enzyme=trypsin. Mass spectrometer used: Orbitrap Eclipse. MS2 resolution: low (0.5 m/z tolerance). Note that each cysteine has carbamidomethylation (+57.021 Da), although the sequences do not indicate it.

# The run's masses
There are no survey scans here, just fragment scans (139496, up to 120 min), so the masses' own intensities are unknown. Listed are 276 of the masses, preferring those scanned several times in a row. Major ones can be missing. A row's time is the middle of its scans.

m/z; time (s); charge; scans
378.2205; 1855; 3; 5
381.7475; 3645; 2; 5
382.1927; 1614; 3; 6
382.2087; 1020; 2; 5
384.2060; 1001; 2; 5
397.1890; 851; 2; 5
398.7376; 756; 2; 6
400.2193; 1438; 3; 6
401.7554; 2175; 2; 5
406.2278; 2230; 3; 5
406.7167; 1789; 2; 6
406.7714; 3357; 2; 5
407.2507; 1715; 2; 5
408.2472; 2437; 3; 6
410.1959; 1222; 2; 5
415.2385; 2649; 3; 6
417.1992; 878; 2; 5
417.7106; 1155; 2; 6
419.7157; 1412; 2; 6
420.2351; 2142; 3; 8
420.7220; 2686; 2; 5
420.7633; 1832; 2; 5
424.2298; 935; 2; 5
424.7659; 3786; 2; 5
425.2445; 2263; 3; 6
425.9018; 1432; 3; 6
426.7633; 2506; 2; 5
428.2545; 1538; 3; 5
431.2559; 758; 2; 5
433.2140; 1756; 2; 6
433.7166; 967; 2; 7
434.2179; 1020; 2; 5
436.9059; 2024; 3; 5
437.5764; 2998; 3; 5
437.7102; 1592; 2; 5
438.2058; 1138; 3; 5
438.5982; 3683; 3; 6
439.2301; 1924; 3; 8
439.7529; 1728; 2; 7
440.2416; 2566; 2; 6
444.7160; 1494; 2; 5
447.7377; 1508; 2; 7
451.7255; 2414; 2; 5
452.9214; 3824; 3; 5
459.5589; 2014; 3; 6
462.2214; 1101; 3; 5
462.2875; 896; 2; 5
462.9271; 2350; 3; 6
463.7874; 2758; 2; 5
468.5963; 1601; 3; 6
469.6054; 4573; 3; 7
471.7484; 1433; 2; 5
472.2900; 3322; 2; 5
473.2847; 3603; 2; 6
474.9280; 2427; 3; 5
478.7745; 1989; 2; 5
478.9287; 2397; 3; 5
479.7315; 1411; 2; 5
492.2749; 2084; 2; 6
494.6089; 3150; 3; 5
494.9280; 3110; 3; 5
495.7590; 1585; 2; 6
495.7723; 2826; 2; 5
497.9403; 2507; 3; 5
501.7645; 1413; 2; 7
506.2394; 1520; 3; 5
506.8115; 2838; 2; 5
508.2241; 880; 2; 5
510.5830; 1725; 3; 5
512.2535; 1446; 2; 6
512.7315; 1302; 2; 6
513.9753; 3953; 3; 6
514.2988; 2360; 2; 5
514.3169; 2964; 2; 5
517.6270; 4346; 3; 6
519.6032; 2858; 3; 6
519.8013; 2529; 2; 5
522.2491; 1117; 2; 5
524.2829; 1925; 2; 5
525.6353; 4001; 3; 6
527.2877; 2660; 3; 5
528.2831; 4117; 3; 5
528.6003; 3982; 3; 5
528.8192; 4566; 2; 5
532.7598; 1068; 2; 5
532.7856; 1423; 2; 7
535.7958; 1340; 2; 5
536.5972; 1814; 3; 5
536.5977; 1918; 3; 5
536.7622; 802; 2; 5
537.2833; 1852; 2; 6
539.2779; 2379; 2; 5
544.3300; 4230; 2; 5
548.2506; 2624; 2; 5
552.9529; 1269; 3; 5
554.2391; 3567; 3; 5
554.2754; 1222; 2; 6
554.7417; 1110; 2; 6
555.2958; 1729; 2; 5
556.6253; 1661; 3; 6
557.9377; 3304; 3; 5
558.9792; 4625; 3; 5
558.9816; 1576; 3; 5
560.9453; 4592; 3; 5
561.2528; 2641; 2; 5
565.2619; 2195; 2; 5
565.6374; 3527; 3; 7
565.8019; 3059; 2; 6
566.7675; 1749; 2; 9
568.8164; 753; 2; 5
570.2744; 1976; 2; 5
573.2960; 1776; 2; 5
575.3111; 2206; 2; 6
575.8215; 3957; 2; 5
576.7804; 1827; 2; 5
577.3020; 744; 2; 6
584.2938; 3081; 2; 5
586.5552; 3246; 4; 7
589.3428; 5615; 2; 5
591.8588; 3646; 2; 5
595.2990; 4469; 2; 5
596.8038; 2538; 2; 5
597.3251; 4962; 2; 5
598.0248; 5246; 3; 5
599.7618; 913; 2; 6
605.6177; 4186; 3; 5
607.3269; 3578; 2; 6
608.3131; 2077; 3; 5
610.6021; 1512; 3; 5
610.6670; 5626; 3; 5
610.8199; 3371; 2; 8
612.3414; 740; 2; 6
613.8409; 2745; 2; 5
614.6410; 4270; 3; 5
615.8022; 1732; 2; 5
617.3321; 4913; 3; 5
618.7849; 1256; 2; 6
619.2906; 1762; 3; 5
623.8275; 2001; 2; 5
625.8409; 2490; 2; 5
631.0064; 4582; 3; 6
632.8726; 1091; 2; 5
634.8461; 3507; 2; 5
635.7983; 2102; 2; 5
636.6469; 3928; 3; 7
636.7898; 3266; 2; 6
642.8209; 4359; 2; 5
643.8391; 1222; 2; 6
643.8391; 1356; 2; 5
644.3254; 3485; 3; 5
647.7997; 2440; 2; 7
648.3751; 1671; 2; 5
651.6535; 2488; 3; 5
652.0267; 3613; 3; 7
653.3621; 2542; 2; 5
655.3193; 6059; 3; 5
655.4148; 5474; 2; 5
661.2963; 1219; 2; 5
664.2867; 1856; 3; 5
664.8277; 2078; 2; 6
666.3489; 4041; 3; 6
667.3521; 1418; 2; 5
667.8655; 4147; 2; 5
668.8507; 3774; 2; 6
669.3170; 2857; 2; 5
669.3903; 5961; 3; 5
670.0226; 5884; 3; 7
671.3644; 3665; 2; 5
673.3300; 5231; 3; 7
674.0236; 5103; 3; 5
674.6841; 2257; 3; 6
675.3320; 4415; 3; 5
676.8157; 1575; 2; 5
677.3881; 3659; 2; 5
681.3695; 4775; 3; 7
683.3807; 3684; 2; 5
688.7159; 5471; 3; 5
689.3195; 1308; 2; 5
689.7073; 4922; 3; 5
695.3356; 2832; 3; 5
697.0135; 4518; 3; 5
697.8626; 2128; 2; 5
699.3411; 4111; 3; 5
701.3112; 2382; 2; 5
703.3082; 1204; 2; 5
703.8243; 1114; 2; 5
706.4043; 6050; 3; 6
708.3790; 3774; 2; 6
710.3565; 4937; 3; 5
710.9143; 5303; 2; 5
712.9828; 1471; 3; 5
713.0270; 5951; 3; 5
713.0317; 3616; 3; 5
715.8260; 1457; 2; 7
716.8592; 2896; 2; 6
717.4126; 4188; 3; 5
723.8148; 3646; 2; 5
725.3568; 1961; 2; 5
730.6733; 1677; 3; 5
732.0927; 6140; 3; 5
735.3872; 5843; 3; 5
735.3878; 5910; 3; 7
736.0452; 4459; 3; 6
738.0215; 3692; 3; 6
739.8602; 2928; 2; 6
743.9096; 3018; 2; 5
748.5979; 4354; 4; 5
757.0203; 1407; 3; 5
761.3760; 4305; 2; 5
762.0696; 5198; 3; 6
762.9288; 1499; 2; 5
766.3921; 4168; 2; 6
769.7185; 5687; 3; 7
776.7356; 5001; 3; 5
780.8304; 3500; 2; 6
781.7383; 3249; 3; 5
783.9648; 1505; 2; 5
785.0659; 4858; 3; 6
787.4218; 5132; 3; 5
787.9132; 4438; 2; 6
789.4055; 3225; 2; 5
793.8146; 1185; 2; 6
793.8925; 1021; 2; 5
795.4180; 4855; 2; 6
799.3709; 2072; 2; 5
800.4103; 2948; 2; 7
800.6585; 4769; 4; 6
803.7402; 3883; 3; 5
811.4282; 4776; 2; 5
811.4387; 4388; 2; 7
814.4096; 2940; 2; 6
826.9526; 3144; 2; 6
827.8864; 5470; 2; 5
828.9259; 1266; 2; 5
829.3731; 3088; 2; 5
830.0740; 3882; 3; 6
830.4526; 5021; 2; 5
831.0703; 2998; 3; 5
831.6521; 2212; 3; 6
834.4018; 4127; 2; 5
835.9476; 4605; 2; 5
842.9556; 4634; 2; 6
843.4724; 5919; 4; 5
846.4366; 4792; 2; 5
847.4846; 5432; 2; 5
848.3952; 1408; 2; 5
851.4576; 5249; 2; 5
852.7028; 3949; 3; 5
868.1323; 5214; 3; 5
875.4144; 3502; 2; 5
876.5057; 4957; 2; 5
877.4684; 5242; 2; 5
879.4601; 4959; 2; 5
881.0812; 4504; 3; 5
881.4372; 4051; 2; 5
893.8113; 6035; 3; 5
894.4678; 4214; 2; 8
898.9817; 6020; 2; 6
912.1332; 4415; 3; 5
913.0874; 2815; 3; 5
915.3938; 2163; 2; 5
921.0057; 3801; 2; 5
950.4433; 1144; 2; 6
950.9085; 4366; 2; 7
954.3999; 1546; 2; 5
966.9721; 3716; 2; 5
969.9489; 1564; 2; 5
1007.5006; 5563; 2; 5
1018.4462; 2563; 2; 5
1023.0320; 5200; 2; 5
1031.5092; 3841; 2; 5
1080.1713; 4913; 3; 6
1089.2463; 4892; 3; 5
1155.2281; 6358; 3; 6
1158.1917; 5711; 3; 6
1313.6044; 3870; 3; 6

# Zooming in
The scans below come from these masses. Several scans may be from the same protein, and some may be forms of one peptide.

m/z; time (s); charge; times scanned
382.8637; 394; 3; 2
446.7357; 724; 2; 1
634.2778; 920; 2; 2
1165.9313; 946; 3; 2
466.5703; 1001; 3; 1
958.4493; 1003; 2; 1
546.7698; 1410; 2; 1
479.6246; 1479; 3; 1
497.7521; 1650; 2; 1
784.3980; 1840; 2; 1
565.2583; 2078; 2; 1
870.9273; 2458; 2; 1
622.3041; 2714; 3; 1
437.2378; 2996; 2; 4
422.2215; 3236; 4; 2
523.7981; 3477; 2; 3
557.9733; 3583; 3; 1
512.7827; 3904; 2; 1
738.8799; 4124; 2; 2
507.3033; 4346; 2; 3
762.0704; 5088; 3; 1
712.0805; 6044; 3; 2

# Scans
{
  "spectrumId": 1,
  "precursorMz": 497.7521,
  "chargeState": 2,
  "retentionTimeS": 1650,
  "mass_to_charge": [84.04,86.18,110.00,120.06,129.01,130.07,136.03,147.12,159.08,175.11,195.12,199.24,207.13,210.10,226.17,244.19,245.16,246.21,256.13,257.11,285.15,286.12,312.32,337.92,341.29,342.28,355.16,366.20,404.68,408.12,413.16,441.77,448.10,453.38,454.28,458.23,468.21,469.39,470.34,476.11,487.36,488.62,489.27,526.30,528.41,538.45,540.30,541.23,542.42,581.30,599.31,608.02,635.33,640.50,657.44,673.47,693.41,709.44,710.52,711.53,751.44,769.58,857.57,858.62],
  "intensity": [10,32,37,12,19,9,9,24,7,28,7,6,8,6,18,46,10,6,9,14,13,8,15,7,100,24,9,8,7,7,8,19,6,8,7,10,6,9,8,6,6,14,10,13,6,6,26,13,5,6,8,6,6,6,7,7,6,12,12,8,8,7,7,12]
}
Fragment matches: [(147.12, "y1+"), (341.29, "y3+"), (257.11, "y5++"), (129.01, "y1-H2O+"), (226.17, "b2-H2O+ or y2-H2O+"), (244.19, "y2+ or b2+"), (488.62, "parent-H2O++"), (110.00, "imm. H")]
ID: KDTHDGPPK [65%]

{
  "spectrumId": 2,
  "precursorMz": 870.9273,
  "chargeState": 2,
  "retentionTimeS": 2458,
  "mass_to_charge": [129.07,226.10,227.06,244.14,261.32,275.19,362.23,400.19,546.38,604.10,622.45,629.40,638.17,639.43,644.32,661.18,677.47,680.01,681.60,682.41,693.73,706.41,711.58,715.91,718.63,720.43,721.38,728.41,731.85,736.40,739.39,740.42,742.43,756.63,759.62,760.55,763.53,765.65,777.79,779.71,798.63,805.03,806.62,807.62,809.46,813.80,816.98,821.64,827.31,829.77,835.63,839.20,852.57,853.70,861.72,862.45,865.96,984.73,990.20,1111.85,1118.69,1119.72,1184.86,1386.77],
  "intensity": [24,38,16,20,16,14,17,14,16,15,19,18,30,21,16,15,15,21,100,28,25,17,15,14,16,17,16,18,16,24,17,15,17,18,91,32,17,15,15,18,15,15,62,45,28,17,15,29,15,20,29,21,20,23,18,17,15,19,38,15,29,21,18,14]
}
Fragment matches: [(275.19, "y2+"), (546.38, "y5+"), (693.73, "y6+"), (821.64, "y7+"), (984.73, "y8+"), (1184.86, "y10+"), (1386.77, "y12+"), (835.63, "y15++"), (129.07, "b2+"), (226.10, "b3+"), (739.39, "b8-H2O+")]
ID: AGPESDAQ[Deamidated]YQFTGIKK [90%]

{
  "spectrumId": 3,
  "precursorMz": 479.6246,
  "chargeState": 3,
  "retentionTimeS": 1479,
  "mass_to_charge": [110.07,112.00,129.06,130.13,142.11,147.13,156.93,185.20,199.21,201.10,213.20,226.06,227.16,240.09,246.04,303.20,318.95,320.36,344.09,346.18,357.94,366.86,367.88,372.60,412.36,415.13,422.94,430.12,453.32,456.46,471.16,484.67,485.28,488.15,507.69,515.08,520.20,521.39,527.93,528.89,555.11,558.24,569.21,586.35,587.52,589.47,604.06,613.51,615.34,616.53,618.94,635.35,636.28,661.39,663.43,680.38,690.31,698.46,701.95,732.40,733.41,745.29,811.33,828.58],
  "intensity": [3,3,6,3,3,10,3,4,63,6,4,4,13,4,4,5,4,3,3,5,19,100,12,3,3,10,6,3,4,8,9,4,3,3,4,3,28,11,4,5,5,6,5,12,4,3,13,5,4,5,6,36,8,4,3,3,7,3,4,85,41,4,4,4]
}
Fragment matches: no ion series assigned
ID: no confident match

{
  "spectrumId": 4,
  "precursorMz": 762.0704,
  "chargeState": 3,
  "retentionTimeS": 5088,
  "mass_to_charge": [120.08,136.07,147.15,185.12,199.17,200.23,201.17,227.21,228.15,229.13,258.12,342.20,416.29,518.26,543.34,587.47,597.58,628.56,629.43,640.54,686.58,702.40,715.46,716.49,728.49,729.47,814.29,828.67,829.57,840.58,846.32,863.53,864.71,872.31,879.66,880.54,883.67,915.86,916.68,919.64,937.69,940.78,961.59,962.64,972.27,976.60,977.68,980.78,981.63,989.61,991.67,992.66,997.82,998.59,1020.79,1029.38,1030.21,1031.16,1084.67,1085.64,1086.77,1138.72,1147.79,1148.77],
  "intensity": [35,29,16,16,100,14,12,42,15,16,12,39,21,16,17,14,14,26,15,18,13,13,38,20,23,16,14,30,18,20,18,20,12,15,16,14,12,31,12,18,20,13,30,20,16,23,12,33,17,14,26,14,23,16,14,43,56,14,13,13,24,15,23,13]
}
Fragment matches: [(147.15, "y1+"), (728.49, "y6+"), (989.61, "y8+"), (1147.79, "y10+"), (828.67, "y14++"), (872.31, "y15++"), (915.86, "y16++"), (972.27, "y17++"), (1029.38, "y18++"), (227.21, "b2+"), (342.20, "b3+"), (258.12, "y2-H2O+"), (199.17, "a2+"), (120.08, "imm. F"), (1148.77, "y10+ iso1")]
ID: ILDLSSTFLM[Oxidation]GTNFPNKIEK [99%]

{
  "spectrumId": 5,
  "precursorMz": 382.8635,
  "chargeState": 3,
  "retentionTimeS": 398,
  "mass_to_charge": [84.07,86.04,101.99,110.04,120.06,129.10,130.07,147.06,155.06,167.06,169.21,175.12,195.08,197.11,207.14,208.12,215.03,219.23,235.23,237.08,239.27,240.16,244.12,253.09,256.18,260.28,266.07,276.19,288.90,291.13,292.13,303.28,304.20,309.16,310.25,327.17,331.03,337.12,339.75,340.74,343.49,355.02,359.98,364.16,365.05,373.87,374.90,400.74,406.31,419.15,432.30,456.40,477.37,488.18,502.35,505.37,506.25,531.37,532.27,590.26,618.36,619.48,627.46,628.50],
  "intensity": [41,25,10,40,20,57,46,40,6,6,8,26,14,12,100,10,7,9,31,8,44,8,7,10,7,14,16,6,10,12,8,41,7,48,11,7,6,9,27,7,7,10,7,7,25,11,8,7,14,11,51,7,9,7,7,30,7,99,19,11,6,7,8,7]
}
Fragment matches: [(147.06, "y1+"), (303.28, "y2+"), (309.16, "y5++"), (239.27, "y6+++"), (432.30, "b4+"), (531.37, "b5+"), (266.07, "b5++"), (618.36, "b6+"), (129.10, "y1-H2O+"), (327.17, "b3-H2O+"), (532.27, "b5+ iso1")]
ID: TNESVSEPRK [25%] or KCPEEKAAGR isolated at M+1 [15%]
Another sequence also explains some of the peaks.

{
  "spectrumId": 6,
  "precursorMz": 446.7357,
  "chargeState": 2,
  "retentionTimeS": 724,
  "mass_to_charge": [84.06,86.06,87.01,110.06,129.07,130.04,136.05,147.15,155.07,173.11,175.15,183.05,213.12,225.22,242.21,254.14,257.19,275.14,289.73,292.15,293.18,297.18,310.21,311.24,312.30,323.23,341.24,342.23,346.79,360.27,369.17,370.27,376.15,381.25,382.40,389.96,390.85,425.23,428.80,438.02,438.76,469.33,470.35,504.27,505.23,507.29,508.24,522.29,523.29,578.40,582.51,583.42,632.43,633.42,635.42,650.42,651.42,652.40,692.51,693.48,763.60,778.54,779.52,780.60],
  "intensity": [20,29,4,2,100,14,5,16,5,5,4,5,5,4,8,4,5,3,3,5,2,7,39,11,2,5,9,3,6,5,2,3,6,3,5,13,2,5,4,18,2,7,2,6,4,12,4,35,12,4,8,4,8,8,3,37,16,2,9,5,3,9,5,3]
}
Fragment matches: [(175.15, "y1+"), (360.27, "y3+"), (507.29, "y4+"), (578.40, "y5+"), (635.42, "y6+"), (692.51, "y7+"), (183.05, "b2-H2O+"), (297.18, "b4-H2O+"), (173.11, "a2+"), (438.02, "parent-H2O++"), (508.24, "y4+ iso1"), (693.48, "y7+ iso1")]
ID: EAGGAFGKR [90%]

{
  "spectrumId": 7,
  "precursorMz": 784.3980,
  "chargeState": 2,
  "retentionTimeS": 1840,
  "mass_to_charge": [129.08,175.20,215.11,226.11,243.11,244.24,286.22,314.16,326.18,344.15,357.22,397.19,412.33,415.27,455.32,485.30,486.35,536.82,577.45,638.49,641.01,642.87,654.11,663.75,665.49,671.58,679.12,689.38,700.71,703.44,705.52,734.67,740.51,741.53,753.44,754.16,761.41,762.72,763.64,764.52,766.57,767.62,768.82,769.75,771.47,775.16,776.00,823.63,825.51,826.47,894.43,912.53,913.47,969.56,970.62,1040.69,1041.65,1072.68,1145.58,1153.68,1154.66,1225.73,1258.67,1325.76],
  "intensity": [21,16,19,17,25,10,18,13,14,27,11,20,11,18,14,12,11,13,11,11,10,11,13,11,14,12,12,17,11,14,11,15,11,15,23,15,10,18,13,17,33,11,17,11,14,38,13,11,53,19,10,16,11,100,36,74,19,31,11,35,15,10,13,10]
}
Fragment matches: [(455.32, "y4+"), (825.51, "y7+"), (912.53, "y8+"), (969.56, "y9+"), (485.30, "y9++"), (1040.69, "y10+"), (1153.68, "y11+"), (577.45, "y11++"), (1325.76, "y13+"), (344.15, "b3+"), (415.27, "b4+"), (326.18, "b3-H2O+"), (638.49, "b7-H2O+"), (775.16, "parent-H2O++"), (826.47, "y7+ iso1"), (913.47, "y8+ iso1"), (970.62, "y9+ iso1"), (1041.65, "y10+ iso1"), (1154.66, "y11+ iso1")]
ID: IETALAGSPCLGHNK [99%]

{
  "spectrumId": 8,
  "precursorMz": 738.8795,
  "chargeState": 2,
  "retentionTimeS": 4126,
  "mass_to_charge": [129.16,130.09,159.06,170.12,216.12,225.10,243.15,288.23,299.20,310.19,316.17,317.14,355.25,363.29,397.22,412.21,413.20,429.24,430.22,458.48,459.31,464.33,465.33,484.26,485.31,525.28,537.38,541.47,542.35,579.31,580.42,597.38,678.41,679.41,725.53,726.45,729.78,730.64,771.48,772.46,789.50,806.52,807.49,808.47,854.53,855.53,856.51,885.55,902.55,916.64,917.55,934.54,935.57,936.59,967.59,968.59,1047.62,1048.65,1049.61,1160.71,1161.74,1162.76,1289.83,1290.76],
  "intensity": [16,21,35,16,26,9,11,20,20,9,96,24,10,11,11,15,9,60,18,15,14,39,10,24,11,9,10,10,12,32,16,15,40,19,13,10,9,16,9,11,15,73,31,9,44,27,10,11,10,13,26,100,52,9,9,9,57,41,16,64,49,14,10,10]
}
Fragment matches: [(363.29, "y3+"), (464.33, "y4+"), (579.31, "y5+"), (678.41, "y6+"), (806.52, "y7+"), (934.54, "y8+"), (1047.62, "y9+"), (1160.71, "y10+"), (1289.83, "y11+"), (316.17, "b2+"), (429.24, "b3+"), (542.35, "b4+"), (917.55, "y8-NH3+"), (288.23, "a2+"), (430.22, "b3+ iso1"), (465.33, "y4+ iso1"), (580.42, "y5+ iso1"), (679.41, "y6+ iso1"), (807.49, "y7+ iso1"), (935.57, "y8+ iso1"), (1048.65, "y9+ iso1"), (1161.74, "y10+ iso1"), (1290.76, "y11+ iso1")]
ID: WELLQQVDTSTR isolated at M+1 [90%]

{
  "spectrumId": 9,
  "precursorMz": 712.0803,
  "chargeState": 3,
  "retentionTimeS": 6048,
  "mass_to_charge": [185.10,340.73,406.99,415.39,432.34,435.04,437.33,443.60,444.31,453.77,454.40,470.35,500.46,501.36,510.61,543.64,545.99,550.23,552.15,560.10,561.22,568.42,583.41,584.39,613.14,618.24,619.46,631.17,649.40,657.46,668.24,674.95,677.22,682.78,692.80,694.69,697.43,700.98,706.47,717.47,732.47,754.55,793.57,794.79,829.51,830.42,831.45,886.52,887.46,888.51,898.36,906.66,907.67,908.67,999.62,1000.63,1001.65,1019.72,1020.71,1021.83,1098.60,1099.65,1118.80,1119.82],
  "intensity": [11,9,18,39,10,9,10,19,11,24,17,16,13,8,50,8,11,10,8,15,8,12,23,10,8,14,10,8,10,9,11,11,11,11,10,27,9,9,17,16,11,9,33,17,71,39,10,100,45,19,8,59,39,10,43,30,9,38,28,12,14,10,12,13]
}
Fragment matches: [(886.52, "y8+"), (454.40, "b4+"), (793.57, "b7+"), (906.66, "b8+"), (1019.72, "b9+"), (510.61, "b9++"), (1098.60, "y10-NH3+"), (552.15, "b10-H2O++"), (706.47, "parent-H2O+++"), (887.46, "y8+ iso1"), (907.67, "b8+ iso1"), (1020.71, "b9+ iso1"), (1099.65, "y10-NH3+ iso1")]
ID: GWLPLLLLLTQCLGVPGQR [85%]

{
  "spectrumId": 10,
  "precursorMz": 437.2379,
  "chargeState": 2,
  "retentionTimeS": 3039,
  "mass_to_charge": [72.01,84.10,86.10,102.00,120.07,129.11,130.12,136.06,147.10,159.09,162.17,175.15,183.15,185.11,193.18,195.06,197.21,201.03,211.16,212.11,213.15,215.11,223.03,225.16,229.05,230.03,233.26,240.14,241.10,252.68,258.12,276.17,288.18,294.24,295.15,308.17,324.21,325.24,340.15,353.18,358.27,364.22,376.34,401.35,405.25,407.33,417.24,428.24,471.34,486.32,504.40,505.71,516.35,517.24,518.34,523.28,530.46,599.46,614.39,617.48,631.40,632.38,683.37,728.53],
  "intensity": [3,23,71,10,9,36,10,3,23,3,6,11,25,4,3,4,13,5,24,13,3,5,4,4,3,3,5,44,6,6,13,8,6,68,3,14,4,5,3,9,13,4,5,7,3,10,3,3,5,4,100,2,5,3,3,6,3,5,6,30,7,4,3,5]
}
Fragment matches: [(147.10, "y1+"), (276.17, "y2+"), (504.40, "y4+"), (129.11, "y1-H2O+"), (258.12, "y2-H2O+"), (358.27, "y3-NH3+"), (486.32, "y4-H2O+"), (614.39, "y5-H2O+"), (225.16, "b2-NH3+"), (353.18, "b3-NH3+"), (72.01, "imm. V"), (86.10, "imm. L/I")]
ID: QLQEVEK [50%]

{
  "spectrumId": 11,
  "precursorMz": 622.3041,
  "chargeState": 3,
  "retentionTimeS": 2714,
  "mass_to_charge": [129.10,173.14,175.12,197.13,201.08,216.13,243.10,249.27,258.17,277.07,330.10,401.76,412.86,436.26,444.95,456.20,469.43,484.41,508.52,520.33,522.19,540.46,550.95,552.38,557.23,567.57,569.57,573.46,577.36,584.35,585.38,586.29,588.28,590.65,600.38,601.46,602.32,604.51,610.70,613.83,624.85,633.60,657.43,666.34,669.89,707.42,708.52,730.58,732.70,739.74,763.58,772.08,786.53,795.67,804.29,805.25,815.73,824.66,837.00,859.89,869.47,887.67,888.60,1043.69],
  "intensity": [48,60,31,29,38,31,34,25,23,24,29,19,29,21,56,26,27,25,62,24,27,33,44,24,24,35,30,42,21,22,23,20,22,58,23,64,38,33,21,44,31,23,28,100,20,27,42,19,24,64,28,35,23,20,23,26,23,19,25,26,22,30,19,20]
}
Fragment matches: [(508.52, "y8++"), (613.83, "y10++"), (657.43, "y11++"), (552.38, "b4+"), (601.46, "b10++"), (129.10, "y1-H2O+"), (258.17, "b2-H2O+ or y2-NH3+"), (795.67, "y13++ or b13++"), (859.89, "b14++ or y14++")]
ID: FQEFSPNYMGLEFKK [45%]

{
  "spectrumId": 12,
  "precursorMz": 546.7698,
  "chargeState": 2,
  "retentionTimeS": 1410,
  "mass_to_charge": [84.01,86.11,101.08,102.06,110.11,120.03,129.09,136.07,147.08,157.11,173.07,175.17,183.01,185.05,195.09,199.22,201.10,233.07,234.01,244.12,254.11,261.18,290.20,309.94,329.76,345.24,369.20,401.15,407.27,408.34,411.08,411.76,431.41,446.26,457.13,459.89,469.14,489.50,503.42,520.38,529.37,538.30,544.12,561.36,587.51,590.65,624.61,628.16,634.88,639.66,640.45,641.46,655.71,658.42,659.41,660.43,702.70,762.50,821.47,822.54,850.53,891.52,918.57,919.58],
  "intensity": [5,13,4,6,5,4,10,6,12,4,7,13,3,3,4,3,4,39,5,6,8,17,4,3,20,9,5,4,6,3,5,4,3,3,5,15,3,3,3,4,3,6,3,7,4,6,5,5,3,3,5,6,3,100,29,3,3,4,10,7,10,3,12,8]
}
Fragment matches: [(345.24, "y3+"), (561.36, "y5+"), (658.42, "y6+"), (329.76, "y6++"), (821.47, "y7+"), (918.57, "y8+"), (459.89, "y8++"), (640.45, "y6-H2O+"), (641.46, "y6-NH3+"), (254.11, "b3-H2O+"), (147.08, "a2+"), (244.12, "a3+"), (407.27, "a4+"), (175.17, "b2+ or y1+"), (136.07, "imm. Y"), (659.41, "y6+ iso1"), (919.58, "y8+ iso1")]
ID: SSPYPTDVAR [99%]

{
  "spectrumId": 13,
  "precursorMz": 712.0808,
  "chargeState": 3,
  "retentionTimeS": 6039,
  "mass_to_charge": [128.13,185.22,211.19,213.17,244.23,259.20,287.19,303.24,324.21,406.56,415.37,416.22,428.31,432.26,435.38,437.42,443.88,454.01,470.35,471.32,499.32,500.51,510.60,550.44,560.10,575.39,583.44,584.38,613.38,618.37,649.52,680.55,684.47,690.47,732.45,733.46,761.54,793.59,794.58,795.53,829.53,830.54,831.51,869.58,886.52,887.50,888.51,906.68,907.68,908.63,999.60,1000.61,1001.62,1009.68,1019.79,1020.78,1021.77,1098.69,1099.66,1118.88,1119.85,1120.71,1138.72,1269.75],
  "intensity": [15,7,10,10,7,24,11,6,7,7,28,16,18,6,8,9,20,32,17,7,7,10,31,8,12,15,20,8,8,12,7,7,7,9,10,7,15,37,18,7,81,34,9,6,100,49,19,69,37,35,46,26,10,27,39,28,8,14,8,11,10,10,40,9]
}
The same precursor as scan 9 and at about the same time. Recurring here: scan 9's b7+, b8+, b9+, b9++ and y8+.
Fragment matches: [(303.24, "y2+"), (613.38, "y6+"), (886.52, "y8+"), (443.88, "y8++"), (244.23, "b2+"), (680.55, "b6+"), (793.59, "b7+"), (906.68, "b8+"), (454.01, "b8++"), (1019.79, "b9+"), (510.60, "b9++"), (1120.71, "b10+"), (761.54, "b13++"), (869.58, "y8-NH3+"), (794.58, "b7+ iso1"), (887.50, "y8+ iso1"), (907.68, "b8+ iso1"), (1020.78, "b9+ iso1")]
ID: GWLPLLLLLTQCLGVPGQR [99%]

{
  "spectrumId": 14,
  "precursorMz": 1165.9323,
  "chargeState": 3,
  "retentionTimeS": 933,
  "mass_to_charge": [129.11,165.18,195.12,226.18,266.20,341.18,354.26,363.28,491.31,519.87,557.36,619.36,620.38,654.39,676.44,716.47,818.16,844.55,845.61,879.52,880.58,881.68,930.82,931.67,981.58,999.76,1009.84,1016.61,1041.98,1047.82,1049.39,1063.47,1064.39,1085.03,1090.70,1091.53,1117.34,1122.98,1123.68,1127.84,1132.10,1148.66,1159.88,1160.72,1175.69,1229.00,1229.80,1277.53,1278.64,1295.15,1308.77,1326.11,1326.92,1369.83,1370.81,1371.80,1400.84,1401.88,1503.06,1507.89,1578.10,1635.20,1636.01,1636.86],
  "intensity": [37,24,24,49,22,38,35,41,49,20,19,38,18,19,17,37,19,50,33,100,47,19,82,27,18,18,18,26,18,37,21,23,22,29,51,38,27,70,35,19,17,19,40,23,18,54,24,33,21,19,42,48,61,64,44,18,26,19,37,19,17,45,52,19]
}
Fragment matches: [(363.28, "y7++"), (1308.77, "y12+"), (930.82, "y18++"), (1400.84, "y27++"), (266.20, "b2+"), (981.58, "b8+"), (491.31, "b8++"), (1636.01, "b14+"), (1159.88, "parent-H2O+++"), (1636.86, "b14+ iso1")]
ID: HQHRHGVEPGTSRRPPDTAAVAEQRPGVAPER [70%]

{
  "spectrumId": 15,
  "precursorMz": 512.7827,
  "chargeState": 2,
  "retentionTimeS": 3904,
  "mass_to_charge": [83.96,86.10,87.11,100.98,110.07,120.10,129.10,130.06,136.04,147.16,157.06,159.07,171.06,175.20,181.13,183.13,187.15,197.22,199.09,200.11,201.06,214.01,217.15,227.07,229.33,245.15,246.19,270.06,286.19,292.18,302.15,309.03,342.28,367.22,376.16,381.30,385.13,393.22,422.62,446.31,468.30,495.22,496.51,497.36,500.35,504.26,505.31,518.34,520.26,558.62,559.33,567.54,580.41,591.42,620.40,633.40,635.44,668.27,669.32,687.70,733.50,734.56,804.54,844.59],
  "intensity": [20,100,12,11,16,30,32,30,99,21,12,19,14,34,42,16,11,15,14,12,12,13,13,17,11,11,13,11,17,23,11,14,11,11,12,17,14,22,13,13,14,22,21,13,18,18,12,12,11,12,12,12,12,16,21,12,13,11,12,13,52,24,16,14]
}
Fragment matches: [(175.20, "y1+"), (246.19, "y2+"), (393.22, "y3+"), (620.40, "y5+"), (733.50, "y6+"), (367.22, "y6++"), (292.18, "b2+"), (86.10, "imm. L/I"), (120.10, "imm. F"), (734.56, "y6+ iso1")]
ID: YQLNLFAR [70%]

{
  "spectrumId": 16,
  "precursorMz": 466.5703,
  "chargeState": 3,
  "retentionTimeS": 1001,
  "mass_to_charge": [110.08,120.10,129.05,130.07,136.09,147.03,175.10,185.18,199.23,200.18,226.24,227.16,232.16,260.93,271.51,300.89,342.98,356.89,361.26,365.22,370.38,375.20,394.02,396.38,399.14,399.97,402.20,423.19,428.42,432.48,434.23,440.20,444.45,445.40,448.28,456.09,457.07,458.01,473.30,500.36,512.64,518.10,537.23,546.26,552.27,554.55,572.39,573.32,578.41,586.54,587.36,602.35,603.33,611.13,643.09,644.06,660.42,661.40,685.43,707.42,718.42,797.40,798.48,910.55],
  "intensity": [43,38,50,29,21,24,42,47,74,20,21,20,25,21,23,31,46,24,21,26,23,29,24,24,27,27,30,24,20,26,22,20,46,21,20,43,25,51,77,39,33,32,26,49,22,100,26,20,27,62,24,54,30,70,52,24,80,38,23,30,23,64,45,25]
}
Fragment matches: [(175.10, "y1+"), (232.16, "y2+"), (546.26, "y5+"), (660.42, "y6+"), (797.40, "y7+"), (399.14, "y7++"), (910.55, "y8+"), (456.09, "y8++"), (512.64, "y9++"), (586.54, "y10++"), (643.09, "y11++"), (199.23, "a2+"), (110.08, "imm. H"), (661.40, "y6+ iso1")]
ID: ILM[Oxidation]NLHNNEAGR [99%]

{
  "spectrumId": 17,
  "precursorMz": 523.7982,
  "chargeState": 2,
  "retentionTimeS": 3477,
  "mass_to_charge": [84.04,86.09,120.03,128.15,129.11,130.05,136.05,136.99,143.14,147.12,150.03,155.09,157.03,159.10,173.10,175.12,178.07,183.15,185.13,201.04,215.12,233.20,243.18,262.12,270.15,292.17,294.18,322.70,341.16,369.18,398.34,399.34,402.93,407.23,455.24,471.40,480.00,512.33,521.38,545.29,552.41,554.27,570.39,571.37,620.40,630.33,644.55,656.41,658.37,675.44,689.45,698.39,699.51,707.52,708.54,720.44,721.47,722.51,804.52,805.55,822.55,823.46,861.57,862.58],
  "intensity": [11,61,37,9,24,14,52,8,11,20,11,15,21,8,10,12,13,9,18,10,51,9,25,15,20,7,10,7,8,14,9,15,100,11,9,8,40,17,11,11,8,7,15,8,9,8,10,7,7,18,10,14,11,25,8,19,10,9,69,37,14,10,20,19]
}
Fragment matches: [(147.12, "y1+"), (407.23, "y3+"), (521.38, "y4+"), (620.40, "y5+"), (707.52, "y6+"), (804.52, "y7+"), (402.93, "y7++"), (243.18, "b2+"), (129.11, "y1-H2O+"), (689.45, "y6-H2O+"), (215.12, "a2+"), (120.03, "imm. F"), (708.54, "y6+ iso1"), (805.55, "y7+ iso1")]
ID: IEPSVNFLK [95%]

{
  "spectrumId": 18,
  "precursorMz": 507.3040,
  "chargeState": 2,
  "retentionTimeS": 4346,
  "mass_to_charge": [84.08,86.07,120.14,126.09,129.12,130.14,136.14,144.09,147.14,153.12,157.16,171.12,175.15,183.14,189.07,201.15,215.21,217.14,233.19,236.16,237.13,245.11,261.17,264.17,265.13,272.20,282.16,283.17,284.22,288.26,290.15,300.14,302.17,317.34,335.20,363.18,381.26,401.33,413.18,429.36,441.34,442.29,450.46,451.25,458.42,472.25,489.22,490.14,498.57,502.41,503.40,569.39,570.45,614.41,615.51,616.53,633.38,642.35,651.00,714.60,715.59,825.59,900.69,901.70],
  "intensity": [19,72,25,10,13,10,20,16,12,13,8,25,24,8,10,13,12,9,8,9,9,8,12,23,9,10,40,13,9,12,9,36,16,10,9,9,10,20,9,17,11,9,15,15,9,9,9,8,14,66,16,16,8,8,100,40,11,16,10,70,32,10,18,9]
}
Fragment matches: [(175.15, "y1+"), (288.26, "y2+"), (472.25, "y4+"), (714.60, "y6+"), (900.69, "y8+"), (171.12, "b2+"), (300.14, "b3+"), (429.36, "b4+"), (157.16, "y1-H2O+"), (825.59, "y7-H2O+"), (153.12, "b2-H2O+"), (282.16, "b3-H2O+"), (272.20, "a3+"), (498.57, "parent-H2O++"), (715.59, "y6+ iso1"), (901.70, "y8+ iso1")]
ID: LGEEILALR [85%]

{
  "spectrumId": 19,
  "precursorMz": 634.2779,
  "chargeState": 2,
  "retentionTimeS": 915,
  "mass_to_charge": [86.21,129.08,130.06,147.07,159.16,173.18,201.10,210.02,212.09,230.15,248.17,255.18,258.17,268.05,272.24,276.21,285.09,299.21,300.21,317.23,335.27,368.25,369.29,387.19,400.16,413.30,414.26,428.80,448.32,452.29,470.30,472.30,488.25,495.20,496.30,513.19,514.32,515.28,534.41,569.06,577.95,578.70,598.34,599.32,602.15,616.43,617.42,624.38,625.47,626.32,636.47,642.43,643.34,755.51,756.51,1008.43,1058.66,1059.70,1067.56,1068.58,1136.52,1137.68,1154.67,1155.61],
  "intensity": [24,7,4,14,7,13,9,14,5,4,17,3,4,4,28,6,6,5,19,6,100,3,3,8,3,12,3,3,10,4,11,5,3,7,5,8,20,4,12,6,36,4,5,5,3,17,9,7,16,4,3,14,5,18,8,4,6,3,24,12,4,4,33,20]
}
Fragment matches: no ion series assigned
ID: none found

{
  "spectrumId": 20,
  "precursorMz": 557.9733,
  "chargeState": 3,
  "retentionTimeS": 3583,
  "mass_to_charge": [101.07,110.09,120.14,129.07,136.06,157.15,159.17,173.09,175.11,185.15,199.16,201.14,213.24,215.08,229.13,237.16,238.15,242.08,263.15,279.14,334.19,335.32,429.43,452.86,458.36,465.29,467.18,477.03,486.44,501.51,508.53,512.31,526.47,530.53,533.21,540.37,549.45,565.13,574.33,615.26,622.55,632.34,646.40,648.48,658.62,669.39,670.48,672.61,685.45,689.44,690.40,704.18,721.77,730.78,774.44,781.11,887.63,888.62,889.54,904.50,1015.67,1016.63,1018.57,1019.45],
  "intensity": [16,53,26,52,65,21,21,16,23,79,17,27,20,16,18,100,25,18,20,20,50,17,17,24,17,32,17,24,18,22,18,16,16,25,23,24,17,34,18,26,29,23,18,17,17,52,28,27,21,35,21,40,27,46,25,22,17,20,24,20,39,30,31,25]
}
Fragment matches: [(175.11, "y1+"), (887.63, "y8+"), (136.06, "b3++"), (486.44, "b6+"), (615.26, "b7+"), (574.33, "b13++"), (157.15, "y1-H2O+"), (129.07, "a1+")]
ID: RGGGGTELGPPAPPRPR [60%] or VIEAIKESLGPSWSR [10%]
Another sequence also explains some of the peaks.

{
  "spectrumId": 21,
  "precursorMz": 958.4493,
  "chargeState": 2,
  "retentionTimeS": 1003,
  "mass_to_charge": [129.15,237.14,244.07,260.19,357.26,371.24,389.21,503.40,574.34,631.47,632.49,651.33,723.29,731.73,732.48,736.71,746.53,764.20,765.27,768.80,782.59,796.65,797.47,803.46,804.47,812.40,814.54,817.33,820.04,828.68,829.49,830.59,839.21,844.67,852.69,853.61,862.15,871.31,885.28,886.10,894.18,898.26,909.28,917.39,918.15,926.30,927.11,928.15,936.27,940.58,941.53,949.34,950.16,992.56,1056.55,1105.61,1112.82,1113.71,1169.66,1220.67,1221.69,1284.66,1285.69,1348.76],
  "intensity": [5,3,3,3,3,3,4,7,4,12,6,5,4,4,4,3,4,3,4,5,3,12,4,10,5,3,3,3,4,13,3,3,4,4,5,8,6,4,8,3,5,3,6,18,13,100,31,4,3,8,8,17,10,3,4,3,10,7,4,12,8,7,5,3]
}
Fragment matches: [(260.19, "y2+"), (389.21, "y3+"), (503.40, "y4+"), (631.47, "y5+"), (746.53, "y6+"), (651.33, "b5+"), (765.27, "b6+"), (1056.55, "b9+"), (1169.66, "b10+"), (1284.66, "b11+"), (828.68, "b14++"), (129.15, "y1-H2O+"), (371.24, "y3-H2O+"), (237.14, "a2+"), (949.34, "parent-H2O++"), (632.49, "y5+ iso1"), (1285.69, "b11+ iso1")]
ID: TYDRDNSGM[Oxidation]IDKNELK isolated at M+1 [99%]

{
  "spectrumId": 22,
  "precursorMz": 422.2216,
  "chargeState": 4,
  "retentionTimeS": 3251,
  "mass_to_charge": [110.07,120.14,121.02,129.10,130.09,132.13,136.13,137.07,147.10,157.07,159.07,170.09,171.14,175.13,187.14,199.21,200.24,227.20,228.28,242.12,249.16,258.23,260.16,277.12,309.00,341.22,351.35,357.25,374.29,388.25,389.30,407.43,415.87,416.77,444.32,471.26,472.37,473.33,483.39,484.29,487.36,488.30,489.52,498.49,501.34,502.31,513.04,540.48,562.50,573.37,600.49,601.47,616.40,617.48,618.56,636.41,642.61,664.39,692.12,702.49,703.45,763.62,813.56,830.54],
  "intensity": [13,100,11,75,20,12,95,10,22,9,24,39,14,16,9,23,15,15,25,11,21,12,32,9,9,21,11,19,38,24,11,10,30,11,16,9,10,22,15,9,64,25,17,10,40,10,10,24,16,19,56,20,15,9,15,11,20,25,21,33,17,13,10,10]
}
Fragment matches: [(175.13, "y1+"), (487.36, "y4+"), (702.49, "y7+"), (573.37, "y11++"), (341.22, "b3+"), (600.49, "b12++"), (664.39, "b13++ or y13-H2O++"), (488.30, "y4+ iso1"), (703.45, "y7+ iso1")]
ID: QPDISCILGTGGKSPR [80%]

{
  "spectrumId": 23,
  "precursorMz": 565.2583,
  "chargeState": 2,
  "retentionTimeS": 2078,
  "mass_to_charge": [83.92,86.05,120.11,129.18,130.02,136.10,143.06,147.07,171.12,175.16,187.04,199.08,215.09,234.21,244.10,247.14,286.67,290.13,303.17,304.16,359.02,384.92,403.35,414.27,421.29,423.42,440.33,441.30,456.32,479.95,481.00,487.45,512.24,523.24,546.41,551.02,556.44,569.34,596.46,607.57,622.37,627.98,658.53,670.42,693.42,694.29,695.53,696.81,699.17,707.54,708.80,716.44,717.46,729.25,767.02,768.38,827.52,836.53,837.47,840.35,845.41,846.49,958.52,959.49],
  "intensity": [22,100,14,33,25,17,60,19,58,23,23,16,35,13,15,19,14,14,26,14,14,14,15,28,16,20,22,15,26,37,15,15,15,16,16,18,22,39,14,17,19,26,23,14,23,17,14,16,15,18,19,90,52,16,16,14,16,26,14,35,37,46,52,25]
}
Fragment matches: [(175.16, "y1+"), (303.17, "y2+"), (523.24, "y4+"), (622.37, "y5+"), (693.42, "y6+"), (840.35, "y7+"), (290.13, "b2+"), (827.52, "b7+"), (556.44, "parent-H2O++"), (120.11, "imm. F"), (136.10, "imm. Y")]
ID: CEFAVGYQR [75%]

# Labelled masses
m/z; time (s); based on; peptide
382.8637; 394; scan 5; TNESVSEPRK (only a guess)
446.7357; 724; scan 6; EAGGAFGKR
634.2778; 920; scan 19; no label
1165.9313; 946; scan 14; HQHRHGVEPGTSRRPPDTAAVAEQRPGVAPER (uncertain)
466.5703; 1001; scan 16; ILM[Oxidation]NLHNNEAGR
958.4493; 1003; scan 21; TYDRDNSGM[Oxidation]IDKNELK isolated at M+1
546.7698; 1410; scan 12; SSPYPTDVAR
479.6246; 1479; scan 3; no label
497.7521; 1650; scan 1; KDTHDGPPK (uncertain)
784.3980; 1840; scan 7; IETALAGSPCLGHNK
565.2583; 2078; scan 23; CEFAVGYQR (uncertain)
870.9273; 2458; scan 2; AGPESDAQ[Deamidated]YQFTGIKK
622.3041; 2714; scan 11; FQEFSPNYMGLEFKK (only a guess)
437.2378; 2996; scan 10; QLQEVEK (only a guess)
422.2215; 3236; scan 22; QPDISCILGTGGKSPR (uncertain)
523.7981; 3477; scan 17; IEPSVNFLK
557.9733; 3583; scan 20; RGGGGTELGPPAPPRPR (uncertain)
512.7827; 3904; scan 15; YQLNLFAR (uncertain)
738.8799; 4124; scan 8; WELLQQVDTSTR isolated at M+1
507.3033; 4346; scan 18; LGEEILALR
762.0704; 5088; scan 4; ILDLSSTFLM[Oxidation]GTNFPNKIEK
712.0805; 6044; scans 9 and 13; GWLPLLLLLTQCLGVPGQR